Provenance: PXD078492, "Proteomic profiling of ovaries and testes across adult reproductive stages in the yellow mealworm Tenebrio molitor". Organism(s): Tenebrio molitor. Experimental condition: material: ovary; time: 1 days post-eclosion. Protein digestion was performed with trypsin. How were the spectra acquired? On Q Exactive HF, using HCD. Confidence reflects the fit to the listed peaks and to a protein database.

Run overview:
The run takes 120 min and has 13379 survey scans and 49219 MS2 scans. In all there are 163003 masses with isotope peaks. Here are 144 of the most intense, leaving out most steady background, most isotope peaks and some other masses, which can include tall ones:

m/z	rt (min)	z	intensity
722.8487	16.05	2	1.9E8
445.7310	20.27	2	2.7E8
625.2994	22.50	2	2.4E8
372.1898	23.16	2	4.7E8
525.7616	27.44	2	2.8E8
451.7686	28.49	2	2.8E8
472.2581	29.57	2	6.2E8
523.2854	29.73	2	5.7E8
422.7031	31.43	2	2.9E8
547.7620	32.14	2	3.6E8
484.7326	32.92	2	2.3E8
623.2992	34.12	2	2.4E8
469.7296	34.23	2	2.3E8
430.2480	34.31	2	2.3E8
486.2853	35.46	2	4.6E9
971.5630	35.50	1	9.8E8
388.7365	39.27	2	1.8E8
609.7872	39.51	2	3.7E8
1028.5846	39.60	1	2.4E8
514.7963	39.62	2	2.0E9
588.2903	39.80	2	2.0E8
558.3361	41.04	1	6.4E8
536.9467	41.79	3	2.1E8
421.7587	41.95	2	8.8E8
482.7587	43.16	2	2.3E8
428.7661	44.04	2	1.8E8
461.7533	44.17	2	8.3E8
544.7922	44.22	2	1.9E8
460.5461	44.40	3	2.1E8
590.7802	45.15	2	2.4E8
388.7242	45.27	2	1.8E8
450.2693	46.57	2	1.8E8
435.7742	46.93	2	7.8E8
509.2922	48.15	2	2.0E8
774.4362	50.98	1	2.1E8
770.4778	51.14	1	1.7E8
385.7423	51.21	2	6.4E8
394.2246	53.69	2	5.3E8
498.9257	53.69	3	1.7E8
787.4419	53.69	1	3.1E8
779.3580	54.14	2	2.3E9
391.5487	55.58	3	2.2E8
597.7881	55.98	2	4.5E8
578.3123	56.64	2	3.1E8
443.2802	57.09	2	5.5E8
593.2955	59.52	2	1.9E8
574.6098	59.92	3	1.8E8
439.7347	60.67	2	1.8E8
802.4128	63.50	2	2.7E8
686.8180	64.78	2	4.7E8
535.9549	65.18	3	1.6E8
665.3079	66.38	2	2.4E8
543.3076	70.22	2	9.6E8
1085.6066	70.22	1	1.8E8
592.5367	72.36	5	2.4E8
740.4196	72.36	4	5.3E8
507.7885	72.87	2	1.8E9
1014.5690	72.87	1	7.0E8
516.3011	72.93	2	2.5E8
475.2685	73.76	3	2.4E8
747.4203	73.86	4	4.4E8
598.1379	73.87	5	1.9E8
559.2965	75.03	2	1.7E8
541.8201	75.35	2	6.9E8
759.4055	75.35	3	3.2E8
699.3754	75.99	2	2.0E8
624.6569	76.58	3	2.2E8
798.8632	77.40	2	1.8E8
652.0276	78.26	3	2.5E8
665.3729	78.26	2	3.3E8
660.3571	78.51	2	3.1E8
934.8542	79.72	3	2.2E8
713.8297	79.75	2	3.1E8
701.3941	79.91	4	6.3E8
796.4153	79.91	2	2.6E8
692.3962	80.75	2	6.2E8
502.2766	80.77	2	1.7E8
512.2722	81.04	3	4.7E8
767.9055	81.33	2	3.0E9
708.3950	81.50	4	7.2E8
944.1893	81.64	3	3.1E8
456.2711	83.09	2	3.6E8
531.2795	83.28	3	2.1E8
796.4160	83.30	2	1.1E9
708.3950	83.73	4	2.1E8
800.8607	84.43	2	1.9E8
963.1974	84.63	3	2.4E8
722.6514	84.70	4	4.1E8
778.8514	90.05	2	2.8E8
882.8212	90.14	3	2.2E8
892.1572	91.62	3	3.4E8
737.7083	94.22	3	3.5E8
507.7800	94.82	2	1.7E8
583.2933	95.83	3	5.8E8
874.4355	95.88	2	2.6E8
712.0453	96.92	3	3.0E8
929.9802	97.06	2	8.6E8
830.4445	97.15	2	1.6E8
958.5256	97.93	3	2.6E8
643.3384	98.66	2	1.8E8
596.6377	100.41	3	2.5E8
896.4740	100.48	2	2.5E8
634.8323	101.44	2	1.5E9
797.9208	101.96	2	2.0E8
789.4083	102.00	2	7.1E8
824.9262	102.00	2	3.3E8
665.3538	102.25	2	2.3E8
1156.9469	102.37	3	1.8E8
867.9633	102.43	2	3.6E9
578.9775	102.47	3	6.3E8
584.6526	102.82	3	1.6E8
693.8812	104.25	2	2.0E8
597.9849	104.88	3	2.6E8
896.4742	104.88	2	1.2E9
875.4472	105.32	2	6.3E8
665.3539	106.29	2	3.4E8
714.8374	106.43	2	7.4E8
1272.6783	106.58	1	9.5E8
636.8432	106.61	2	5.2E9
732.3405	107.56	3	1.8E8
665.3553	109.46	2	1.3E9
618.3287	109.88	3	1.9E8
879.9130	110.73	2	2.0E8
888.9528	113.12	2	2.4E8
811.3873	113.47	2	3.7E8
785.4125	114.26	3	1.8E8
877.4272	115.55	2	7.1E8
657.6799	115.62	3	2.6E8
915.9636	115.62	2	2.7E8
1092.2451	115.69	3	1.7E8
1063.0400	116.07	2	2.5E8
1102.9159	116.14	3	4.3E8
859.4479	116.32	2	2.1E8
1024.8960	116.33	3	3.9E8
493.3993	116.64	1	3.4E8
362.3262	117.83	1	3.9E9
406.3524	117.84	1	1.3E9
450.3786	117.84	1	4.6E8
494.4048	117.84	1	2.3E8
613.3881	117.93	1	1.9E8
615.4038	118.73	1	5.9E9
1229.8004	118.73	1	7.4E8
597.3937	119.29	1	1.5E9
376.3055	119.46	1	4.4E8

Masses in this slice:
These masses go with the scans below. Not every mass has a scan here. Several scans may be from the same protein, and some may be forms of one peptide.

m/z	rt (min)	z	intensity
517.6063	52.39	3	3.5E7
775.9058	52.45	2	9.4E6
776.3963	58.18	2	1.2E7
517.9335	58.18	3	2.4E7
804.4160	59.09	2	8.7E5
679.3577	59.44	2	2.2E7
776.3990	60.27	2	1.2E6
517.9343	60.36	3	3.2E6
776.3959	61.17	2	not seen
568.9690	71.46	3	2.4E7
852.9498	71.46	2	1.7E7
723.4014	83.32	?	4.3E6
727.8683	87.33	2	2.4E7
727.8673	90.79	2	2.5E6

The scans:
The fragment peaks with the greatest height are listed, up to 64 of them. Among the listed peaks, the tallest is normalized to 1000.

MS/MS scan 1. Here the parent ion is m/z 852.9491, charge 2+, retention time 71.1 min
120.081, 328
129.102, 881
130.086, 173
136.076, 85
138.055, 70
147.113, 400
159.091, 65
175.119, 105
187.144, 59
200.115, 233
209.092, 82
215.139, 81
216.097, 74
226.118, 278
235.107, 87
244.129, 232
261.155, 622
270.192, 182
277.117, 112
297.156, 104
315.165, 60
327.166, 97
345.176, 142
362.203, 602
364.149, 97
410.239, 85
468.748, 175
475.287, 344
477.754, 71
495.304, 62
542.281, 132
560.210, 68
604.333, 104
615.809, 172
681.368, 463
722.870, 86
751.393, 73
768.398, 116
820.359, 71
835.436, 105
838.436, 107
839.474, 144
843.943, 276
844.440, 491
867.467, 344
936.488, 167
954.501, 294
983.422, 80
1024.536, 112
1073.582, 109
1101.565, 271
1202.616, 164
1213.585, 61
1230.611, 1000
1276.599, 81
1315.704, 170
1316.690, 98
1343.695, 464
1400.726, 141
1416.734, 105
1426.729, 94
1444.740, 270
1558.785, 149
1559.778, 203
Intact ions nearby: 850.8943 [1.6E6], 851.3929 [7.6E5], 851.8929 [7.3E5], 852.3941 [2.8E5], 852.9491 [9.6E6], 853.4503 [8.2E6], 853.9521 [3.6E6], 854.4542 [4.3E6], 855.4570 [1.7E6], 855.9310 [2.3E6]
Assignment: RLPQADSVSFELTNK
Posterior probability: 99%
Source protein: Apolipophorin (GEV33_014302, A0A8J6LD42)
Peak identities: imm F 120.081; y1-H2O 129.102; y1-NH3 130.086; y1 147.113; internal-LT-CO 187.144; internal-LT 215.139; internal-TN 216.097; internal-PQ 226.118; internal-SF 235.107; y2-NH3 244.129; y2 261.155; b2 270.192; internal-FE 277.117; internal-PQA 297.156; y3-NH3 345.176; y3 362.203; internal-SFE 364.149; internal-LPQA 410.239; b9-H2O++ 468.748; y4 475.287; b9++ 477.754; b4 495.304; b10-H2O++ 542.281; y5 604.333; b11++ 615.809; b6 681.368; b13++ 722.870; y6 751.393; b7 768.398; y7 838.436; a8 839.474; precursor-H2O++ 843.943; precursor-NH3++ 844.440; b8 867.467; b9-H2O 936.488; b9 954.501; y9 1024.536; b10 1101.565; a11 1202.616; b11-NH3 1213.585; b11 1230.611; a12 1315.704; b12 1343.695; b13-H2O 1426.729; b13 1444.740; b14 1558.785; b14 isotope 1559.778

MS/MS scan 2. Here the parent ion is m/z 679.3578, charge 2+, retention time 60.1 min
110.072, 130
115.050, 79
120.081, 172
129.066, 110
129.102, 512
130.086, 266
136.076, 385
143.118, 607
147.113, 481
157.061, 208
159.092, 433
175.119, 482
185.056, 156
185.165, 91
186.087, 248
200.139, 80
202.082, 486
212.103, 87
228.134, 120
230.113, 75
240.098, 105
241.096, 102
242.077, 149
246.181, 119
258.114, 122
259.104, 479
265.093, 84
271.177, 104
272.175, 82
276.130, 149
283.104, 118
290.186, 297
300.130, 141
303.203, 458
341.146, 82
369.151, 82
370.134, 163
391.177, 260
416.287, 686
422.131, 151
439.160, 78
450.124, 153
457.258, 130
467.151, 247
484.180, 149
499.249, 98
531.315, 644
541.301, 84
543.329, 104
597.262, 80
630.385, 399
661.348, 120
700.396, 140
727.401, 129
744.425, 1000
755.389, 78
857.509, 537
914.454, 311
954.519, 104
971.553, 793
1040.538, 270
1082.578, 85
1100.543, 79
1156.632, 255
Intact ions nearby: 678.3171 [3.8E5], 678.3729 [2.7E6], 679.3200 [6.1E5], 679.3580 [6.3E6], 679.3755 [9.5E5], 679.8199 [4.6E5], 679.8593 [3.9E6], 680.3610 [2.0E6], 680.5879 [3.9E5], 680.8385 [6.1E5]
Assignment: SNGQNLNVDLGVK
Posterior probability: 99%
Source protein: Apolipophorin (GEV33_014302, A0A8J6LD42)
Peak identities: y1-H2O 129.102; y1-NH3 130.086; y1 147.113; b2-NH3 185.056; internal-GQ 186.087; internal-NL-CO 200.139; b2 202.082; internal-NL 228.134; b3-H2O 241.096; b3-NH3 242.077; y2 246.181; b3 259.104; internal-NGQ 300.130; y3 303.203; b4-H2O 369.151; b4-NH3 370.134; y4 416.287; b5-NH3 484.180; y5 531.315; y10-H2O++ 541.301; b6-NH3 597.262; y6 630.385; y7-NH3 727.401; y7 744.425; y8 857.509; y9-NH3 954.519; y9 971.553; y10-NH3 1082.578; y11 1156.632

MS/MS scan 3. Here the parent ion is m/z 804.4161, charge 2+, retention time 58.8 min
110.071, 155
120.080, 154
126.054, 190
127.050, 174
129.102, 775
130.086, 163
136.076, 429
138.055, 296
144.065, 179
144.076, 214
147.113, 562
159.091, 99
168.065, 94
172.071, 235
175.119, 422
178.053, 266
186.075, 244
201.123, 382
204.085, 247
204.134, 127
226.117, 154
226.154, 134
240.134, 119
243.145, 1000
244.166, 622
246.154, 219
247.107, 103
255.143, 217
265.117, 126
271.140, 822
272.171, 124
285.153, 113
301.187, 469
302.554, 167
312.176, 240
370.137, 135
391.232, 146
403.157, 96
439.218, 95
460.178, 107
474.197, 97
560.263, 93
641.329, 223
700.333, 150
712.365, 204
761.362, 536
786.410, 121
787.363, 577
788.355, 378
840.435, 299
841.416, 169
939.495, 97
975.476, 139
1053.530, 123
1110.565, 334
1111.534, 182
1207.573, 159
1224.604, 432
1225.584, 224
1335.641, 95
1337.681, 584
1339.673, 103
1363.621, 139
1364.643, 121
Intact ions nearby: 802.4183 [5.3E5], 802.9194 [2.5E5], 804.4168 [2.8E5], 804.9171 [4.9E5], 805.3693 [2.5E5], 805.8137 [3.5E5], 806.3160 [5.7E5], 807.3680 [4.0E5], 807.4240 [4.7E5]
Assignment: [+57.0215]-NVLNGNVQASLEHR
Posterior probability: 85%
Other contenders: other (15%)
Source protein: Apolipophorin (GEV33_014302, A0A8J6LD42)
Peak identities: imm H 110.071; a1 144.076; b1 172.071; y1 175.119; a2 243.145; b2 271.140; internal-LNG 285.153; y2 312.176; y5 641.329; y6 712.365; y7 840.435; y8 939.495; y9 1053.530; y10 1110.565; y11-NH3 1207.573; y11 1224.604; y12 1337.681

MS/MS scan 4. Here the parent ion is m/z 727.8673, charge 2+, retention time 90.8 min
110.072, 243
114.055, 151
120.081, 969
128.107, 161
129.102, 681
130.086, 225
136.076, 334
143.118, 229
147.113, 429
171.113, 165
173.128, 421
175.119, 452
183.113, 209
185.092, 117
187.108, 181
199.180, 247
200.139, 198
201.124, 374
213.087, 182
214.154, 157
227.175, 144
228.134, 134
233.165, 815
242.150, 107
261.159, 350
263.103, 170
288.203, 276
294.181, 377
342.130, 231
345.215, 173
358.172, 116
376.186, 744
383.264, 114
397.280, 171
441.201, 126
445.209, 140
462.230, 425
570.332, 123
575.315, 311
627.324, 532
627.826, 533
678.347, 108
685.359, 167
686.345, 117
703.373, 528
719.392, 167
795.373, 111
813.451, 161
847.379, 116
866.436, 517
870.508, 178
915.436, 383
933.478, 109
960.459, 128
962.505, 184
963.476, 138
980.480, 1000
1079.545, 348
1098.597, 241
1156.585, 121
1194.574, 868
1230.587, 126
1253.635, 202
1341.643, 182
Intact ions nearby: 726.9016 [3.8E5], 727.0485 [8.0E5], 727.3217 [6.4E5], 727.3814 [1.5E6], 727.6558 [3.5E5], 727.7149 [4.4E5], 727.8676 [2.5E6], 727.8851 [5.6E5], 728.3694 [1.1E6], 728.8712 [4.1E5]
Assignment: IFDVNYQISAER
Posterior probability: 99%
Source protein: Apolipophorin (GEV33_014302, A0A8J6LD42)
Peak identities: imm F 120.081; imm Y 136.076; internal-IS-CO 173.128; y1 175.119; internal-IS-H2O 183.113; internal-IS 201.124; internal-QI-CO 214.154; a2 233.165; internal-QI 242.150; b2 261.159; internal-FD 263.103; b3-H2O 358.172; b3 376.186; y4-NH3 445.209; y4 462.230; y5 575.315; y6-H2O 685.359; y6-NH3 686.345; y6 703.373; y7 866.436; y8 980.480; y9 1079.545; y10 1194.574; y11 1341.643

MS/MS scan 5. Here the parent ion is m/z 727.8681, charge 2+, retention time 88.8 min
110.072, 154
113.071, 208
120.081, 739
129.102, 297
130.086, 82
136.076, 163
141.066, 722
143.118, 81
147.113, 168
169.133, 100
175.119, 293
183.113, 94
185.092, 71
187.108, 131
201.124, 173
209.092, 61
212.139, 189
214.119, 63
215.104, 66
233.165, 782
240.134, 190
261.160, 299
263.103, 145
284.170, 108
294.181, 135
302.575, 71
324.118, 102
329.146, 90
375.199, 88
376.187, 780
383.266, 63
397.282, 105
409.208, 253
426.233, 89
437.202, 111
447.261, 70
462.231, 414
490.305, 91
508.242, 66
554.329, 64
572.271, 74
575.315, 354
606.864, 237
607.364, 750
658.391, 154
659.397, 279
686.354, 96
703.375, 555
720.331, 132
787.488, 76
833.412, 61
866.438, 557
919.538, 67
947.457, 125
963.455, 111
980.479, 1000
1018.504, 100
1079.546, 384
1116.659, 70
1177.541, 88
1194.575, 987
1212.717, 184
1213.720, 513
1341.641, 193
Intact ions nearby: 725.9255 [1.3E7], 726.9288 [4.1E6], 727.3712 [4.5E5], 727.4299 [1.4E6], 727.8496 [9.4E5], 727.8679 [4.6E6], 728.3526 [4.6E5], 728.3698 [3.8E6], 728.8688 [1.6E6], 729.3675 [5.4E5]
Same precursor as scan 4, but 2 min earlier. Recurring here: scan 4's y4, y5, y6, y7, y8, y9, y10 and y11.
Assignment: IFDVNYQISAER
Posterior probability: 99%
Source protein: Apolipophorin (GEV33_014302, A0A8J6LD42)
Peak identities: imm F 120.081; imm Y 136.076; y1 175.119; internal-IS-H2O 183.113; internal-DV-CO 187.108; internal-IS 201.124; internal-VN 214.119; internal-DV 215.104; a2 233.165; b2 261.160; internal-FD 263.103; internal-DVN 329.146; y3 375.199; b3 376.187; y4 462.231; b5-NH3 572.271; y5 575.315; y6 703.375; y7 866.438; y8-NH3 963.455; y8 980.479; y9 1079.546; y10-NH3 1177.541; y10 1194.575; y11 1341.641

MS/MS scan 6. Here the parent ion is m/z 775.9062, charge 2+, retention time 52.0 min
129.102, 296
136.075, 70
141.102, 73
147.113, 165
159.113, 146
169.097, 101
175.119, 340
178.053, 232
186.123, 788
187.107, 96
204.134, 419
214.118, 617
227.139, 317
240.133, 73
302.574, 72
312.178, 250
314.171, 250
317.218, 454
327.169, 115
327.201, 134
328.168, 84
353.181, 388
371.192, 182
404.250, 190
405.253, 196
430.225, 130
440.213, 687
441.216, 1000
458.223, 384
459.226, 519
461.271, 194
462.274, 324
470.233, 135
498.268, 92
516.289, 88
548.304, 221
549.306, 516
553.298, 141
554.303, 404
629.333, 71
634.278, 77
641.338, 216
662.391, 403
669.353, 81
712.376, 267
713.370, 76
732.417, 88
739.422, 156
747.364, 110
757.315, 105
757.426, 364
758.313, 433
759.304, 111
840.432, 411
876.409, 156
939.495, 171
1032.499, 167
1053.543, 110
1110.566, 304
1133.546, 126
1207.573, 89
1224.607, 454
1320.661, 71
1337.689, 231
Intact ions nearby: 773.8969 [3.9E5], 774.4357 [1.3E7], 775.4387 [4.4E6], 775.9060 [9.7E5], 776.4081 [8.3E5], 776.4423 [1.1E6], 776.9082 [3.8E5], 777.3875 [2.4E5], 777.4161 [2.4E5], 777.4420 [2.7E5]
Relative to scan 3, this peptide measures about 57.02 Da lighter. Recurring here: scan 3's y5, y6, y7, y8, y9, y10, y11 and y12. Moved by the same mass: scan 3's b2 to 214.118.
Assignment: NVLNGNVQASLEHR
Posterior probability: 99%
Source protein: Apolipophorin (GEV33_014302, A0A8J6LD42)
Peak identities: y1 175.119; a2 186.123; b2 214.118; y2 312.178; b3 327.201; y3 441.216; b5 498.268; y4 554.303; y5 641.338; y12++ 669.353; y6 712.376; y7 840.432; y8 939.495; y9 1053.543; y10 1110.566; y11-NH3 1207.573; y11 1224.607; y12-NH3 1320.661; y12 1337.689

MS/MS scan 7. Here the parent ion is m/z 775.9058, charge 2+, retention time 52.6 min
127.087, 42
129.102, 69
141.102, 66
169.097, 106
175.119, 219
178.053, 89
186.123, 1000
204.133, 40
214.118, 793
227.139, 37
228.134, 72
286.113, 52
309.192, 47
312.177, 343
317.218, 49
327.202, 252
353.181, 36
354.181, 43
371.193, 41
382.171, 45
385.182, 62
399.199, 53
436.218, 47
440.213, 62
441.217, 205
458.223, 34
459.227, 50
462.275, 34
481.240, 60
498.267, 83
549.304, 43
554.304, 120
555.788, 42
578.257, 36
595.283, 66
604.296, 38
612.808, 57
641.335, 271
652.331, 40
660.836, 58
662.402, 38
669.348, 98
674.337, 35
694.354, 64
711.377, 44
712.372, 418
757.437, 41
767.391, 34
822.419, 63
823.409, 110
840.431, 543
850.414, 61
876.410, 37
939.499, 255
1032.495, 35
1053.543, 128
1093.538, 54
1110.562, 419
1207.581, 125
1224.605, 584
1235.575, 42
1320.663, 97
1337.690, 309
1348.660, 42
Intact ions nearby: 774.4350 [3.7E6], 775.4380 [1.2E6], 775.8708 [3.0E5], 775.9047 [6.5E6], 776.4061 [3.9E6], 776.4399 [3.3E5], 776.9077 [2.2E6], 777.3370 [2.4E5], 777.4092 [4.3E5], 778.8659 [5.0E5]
The same precursor as scan 6. Recurring here: that scan's y6, y7, y8, y9, y10, y11, y12 and y12++.
Assignment: NVLNGNVQASLEHR
Posterior probability: 99%
Source protein: Apolipophorin (GEV33_014302, A0A8J6LD42)
Peak identities: y1 175.119; a2 186.123; b2 214.118; internal-LN 228.134; internal-NGN 286.113; b3-H2O 309.192; y2 312.177; b3 327.202; internal-NGNV 385.182; internal-LNGN 399.199; y3 441.217; b5-NH3 481.240; b5 498.267; y4 554.304; y10++ 555.788; b6-NH3 595.283; y11-NH3++ 604.296; y11++ 612.808; y5 641.335; y12-NH3++ 660.836; y12++ 669.348; b7-NH3 694.354; b7 711.377; y6 712.372; precursor-NH3++ 767.391; y7-NH3 823.409; y7 840.431; y8 939.499; y9 1053.543; y10-NH3 1093.538; y10 1110.562; y11-NH3 1207.581; y11 1224.605; y12-NH3 1320.663; y12 1337.690

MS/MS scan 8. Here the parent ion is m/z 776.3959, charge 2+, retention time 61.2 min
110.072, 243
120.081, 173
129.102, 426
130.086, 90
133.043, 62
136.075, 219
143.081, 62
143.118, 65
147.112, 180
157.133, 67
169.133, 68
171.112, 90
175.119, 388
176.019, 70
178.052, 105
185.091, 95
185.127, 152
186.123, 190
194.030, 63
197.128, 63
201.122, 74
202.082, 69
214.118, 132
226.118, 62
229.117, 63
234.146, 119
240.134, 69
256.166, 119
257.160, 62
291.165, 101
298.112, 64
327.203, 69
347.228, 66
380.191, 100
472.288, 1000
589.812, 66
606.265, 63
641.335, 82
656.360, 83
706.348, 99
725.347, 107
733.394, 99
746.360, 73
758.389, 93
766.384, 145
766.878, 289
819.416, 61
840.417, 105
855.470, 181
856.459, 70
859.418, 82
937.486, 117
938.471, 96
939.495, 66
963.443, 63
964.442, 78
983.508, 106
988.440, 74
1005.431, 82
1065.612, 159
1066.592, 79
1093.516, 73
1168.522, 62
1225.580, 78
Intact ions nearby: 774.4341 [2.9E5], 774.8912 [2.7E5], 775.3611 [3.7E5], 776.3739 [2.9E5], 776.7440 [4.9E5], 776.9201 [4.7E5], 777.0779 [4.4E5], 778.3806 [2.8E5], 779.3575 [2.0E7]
Assignment: NVLN[+0.9840]GNVQASLEHR
Posterior probability: 45%
Other contenders: NVLNGN[+0.9840]VQASLEHR (5%); other (50%)
Same sequence; the site is what is uncertain.
Source protein: Apolipophorin (GEV33_014302, A0A8J6LD42), if the peptide is right
Peak identities for the first candidate: imm H 110.072; y1 175.119; a2 186.123; b2 214.118; b3 327.203; y5 641.335; b8 840.417; y8 939.495; y11 1225.580

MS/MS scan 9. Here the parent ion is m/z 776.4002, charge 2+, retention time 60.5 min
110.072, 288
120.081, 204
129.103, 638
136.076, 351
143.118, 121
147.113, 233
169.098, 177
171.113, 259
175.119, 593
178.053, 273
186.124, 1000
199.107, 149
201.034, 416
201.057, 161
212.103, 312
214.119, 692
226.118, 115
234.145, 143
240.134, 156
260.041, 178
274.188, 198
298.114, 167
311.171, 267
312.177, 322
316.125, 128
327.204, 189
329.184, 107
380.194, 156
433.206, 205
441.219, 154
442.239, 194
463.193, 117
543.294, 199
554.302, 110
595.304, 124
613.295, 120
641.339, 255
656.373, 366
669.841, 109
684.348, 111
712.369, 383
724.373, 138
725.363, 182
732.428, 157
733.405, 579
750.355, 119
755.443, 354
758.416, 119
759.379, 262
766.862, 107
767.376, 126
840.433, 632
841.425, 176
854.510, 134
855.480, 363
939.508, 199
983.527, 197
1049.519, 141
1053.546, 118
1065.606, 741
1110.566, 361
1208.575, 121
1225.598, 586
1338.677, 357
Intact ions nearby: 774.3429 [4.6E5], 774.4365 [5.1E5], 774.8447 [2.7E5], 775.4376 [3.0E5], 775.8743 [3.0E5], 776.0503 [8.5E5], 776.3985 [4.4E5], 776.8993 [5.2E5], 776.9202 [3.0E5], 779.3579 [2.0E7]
Against scan 6, the neutral mass is about 0.99 Da heavier. Shared peaks include that scan's y1, y2, y3, y4, y5, y8, y9 and y10. Moved by the same mass, divided by the ion's charge: scan 6's y11 to 1225.598, y12 to 1338.677, y12++ to 669.841.
Assignment: NVLN[+0.9840]GNVQASLEHR
Posterior probability: 99%
Source protein: Apolipophorin (GEV33_014302, A0A8J6LD42)
Peak identities: imm H 110.072; y1 175.119; a2 186.124; b2 214.119; y2 312.177; b3 327.204; internal-LEH 380.194; y3 441.219; y4 554.302; b6 613.295; y5 641.339; y12++ 669.841; b7 712.369; b8 840.433; y8 939.508; y9 1053.546; y10 1110.566; y11-NH3 1208.575; y11 1225.598; y12 1338.677

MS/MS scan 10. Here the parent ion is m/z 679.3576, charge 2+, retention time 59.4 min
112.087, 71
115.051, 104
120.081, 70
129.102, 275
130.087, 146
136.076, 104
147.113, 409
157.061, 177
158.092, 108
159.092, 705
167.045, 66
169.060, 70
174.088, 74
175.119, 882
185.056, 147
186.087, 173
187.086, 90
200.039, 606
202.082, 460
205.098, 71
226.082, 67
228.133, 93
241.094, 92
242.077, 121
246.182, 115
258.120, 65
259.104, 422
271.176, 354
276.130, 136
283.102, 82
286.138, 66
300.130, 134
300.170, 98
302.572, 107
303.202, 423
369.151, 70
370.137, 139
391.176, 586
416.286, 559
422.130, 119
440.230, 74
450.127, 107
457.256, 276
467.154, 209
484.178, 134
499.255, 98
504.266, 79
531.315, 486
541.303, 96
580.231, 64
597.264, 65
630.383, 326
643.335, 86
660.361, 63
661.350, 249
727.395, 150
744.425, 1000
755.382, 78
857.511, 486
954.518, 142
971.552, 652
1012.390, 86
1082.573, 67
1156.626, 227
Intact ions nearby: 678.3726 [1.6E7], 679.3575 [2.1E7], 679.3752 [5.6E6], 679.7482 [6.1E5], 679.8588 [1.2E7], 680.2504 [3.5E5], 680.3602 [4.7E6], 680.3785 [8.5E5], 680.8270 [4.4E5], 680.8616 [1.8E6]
Same precursor as scan 2. Recurring here: scan 2's y3, y4, y5, y6, y7, y8, y9 and y11.
Assignment: SNGQNLNVDLGVK
Posterior probability: 99%
Source protein: Apolipophorin (GEV33_014302, A0A8J6LD42)
Peak identities: y1-H2O 129.102; y1-NH3 130.087; y1 147.113; internal-GQ-CO 158.092; a2 174.088; b2-NH3 185.056; internal-GQ 186.087; b2 202.082; internal-NL 228.133; b3-H2O 241.094; b3-NH3 242.077; y2 246.182; b3 259.104; internal-DLG 286.138; internal-NGQ 300.130; y3 303.202; b4-H2O 369.151; b4-NH3 370.137; y4 416.286; b5-NH3 484.178; y5 531.315; y10-H2O++ 541.303; b6-NH3 597.264; y6 630.383; y7-NH3 727.395; y7 744.425; y8 857.511; y9-NH3 954.518; y9 971.552; y10-NH3 1082.573; y11 1156.626

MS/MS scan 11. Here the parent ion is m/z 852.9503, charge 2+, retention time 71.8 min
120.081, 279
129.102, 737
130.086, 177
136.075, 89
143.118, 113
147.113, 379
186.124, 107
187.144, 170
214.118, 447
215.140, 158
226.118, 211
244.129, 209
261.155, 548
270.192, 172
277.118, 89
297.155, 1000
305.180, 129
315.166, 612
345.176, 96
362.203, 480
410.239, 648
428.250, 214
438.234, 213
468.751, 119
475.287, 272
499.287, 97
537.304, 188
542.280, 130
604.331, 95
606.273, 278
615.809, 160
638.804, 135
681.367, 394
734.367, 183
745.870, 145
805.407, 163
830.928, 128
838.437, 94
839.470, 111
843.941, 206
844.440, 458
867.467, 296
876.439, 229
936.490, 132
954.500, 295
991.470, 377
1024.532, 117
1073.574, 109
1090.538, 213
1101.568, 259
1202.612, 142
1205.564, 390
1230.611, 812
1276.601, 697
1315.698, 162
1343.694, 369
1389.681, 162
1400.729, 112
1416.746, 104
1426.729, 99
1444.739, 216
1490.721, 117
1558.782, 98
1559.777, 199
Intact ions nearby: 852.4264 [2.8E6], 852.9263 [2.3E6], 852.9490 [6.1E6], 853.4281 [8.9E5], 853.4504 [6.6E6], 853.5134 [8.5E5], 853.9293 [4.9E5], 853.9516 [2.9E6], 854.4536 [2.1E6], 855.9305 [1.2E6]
Same precursor as scan 1. Recurring here: that scan's b14, y1, y2, y3, y4, y5, y7 and y9.
Assignment: RLPQADSVSFELTNK
Posterior probability: 99%
Source protein: Apolipophorin (GEV33_014302, A0A8J6LD42)
Peak identities: imm F 120.081; y1-H2O 129.102; y1-NH3 130.086; y1 147.113; internal-LT-CO 187.144; internal-LT 215.140; internal-PQ 226.118; y2-NH3 244.129; y2 261.155; b2 270.192; internal-FE 277.118; internal-PQA 297.155; y3-NH3 345.176; y3 362.203; internal-LPQA 410.239; b9-H2O++ 468.751; y4 475.287; b10-H2O++ 542.280; y5 604.331; b11++ 615.809; b6 681.367; y6-NH3 734.367; y7 838.437; a8 839.470; precursor-H2O++ 843.941; precursor-NH3++ 844.440; b8 867.467; b9-H2O 936.490; b9 954.500; y9 1024.532; a10 1073.574; b10 1101.568; a11 1202.612; b11 1230.611; a12 1315.698; b12 1343.694; a13 1416.746; b13-H2O 1426.729; b13 1444.739; b14 1558.782

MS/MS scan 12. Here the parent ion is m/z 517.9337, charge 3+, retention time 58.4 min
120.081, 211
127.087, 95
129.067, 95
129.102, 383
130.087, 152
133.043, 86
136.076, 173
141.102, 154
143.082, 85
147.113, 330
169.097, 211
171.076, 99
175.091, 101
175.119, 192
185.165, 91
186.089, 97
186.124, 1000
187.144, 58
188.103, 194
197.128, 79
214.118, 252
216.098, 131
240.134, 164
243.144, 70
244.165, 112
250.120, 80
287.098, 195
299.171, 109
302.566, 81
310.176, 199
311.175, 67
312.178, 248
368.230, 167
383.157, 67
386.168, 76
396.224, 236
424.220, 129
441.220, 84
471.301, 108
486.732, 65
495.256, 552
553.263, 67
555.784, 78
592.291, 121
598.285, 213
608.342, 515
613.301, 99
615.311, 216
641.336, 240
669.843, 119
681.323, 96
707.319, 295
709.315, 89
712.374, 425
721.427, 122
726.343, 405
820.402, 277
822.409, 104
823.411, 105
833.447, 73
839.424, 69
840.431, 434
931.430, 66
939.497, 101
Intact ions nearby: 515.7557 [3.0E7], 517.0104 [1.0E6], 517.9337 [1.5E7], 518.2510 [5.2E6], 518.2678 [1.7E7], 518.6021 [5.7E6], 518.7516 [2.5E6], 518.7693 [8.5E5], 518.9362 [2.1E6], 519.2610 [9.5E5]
The same neutral mass as scan 9, at another charge, but 2 min earlier. The peaks in common include that scan's b7, b8, y1, y2, y3, y5, y8 and y12++.
Assignment: NVLN[+0.9840]GNVQASLEHR
Posterior probability: 95%
Source protein: Apolipophorin (GEV33_014302, A0A8J6LD42)
Peak identities: y1 175.119; a2 186.124; b2 214.118; internal-N[+0.9840]GN 287.098; internal-VQA 299.171; b3-NH3 310.176; y2 312.178; internal-N[+0.9840]GNV 386.168; b4-H2O 424.220; y3 441.220; y10++ 555.784; b6 613.301; y5 641.336; y12++ 669.843; b7 712.374; b8-H2O 822.409; b8-H2O isotope 823.411; b8 840.431; y8 939.497

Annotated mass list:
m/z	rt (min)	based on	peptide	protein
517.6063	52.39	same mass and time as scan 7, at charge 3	NVLNGNVQASLEHR	Apolipophorin (A0A8J6LD42)
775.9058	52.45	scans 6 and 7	NVLNGNVQASLEHR	Apolipophorin (A0A8J6LD42)
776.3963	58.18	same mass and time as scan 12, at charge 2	NVLN[+0.9840]GNVQASLEHR	Apolipophorin (A0A8J6LD42)
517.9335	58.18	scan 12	NVLN[+0.9840]GNVQASLEHR	Apolipophorin (A0A8J6LD42)
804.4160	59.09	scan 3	[+57.0215]-NVLNGNVQASLEHR	Apolipophorin (A0A8J6LD42)
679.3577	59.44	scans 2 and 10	SNGQNLNVDLGVK	Apolipophorin (A0A8J6LD42)
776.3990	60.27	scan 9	NVLN[+0.9840]GNVQASLEHR	Apolipophorin (A0A8J6LD42)
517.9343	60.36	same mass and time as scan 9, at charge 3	NVLN[+0.9840]GNVQASLEHR	Apolipophorin (A0A8J6LD42)
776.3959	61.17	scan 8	NVLN[+0.9840]GNVQASLEHR (only a guess)	Apolipophorin (A0A8J6LD42), if the peptide is right
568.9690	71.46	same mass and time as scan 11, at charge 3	RLPQADSVSFELTNK	Apolipophorin (A0A8J6LD42)
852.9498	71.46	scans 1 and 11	RLPQADSVSFELTNK	Apolipophorin (A0A8J6LD42)
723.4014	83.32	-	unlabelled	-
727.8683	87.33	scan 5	IFDVNYQISAER	Apolipophorin (A0A8J6LD42)
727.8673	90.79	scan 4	IFDVNYQISAER	Apolipophorin (A0A8J6LD42)

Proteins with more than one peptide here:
- Scans 1, 2, 3, 4, 5, 6, 7, 9, 10, 11 and 12: 4 peptides of Apolipophorin (GEV33_014302, A0A8J6LD42). These scans cover residues 1553-1566 and 1591-1630 of its 3355 residues. Scan 8 may belong here too.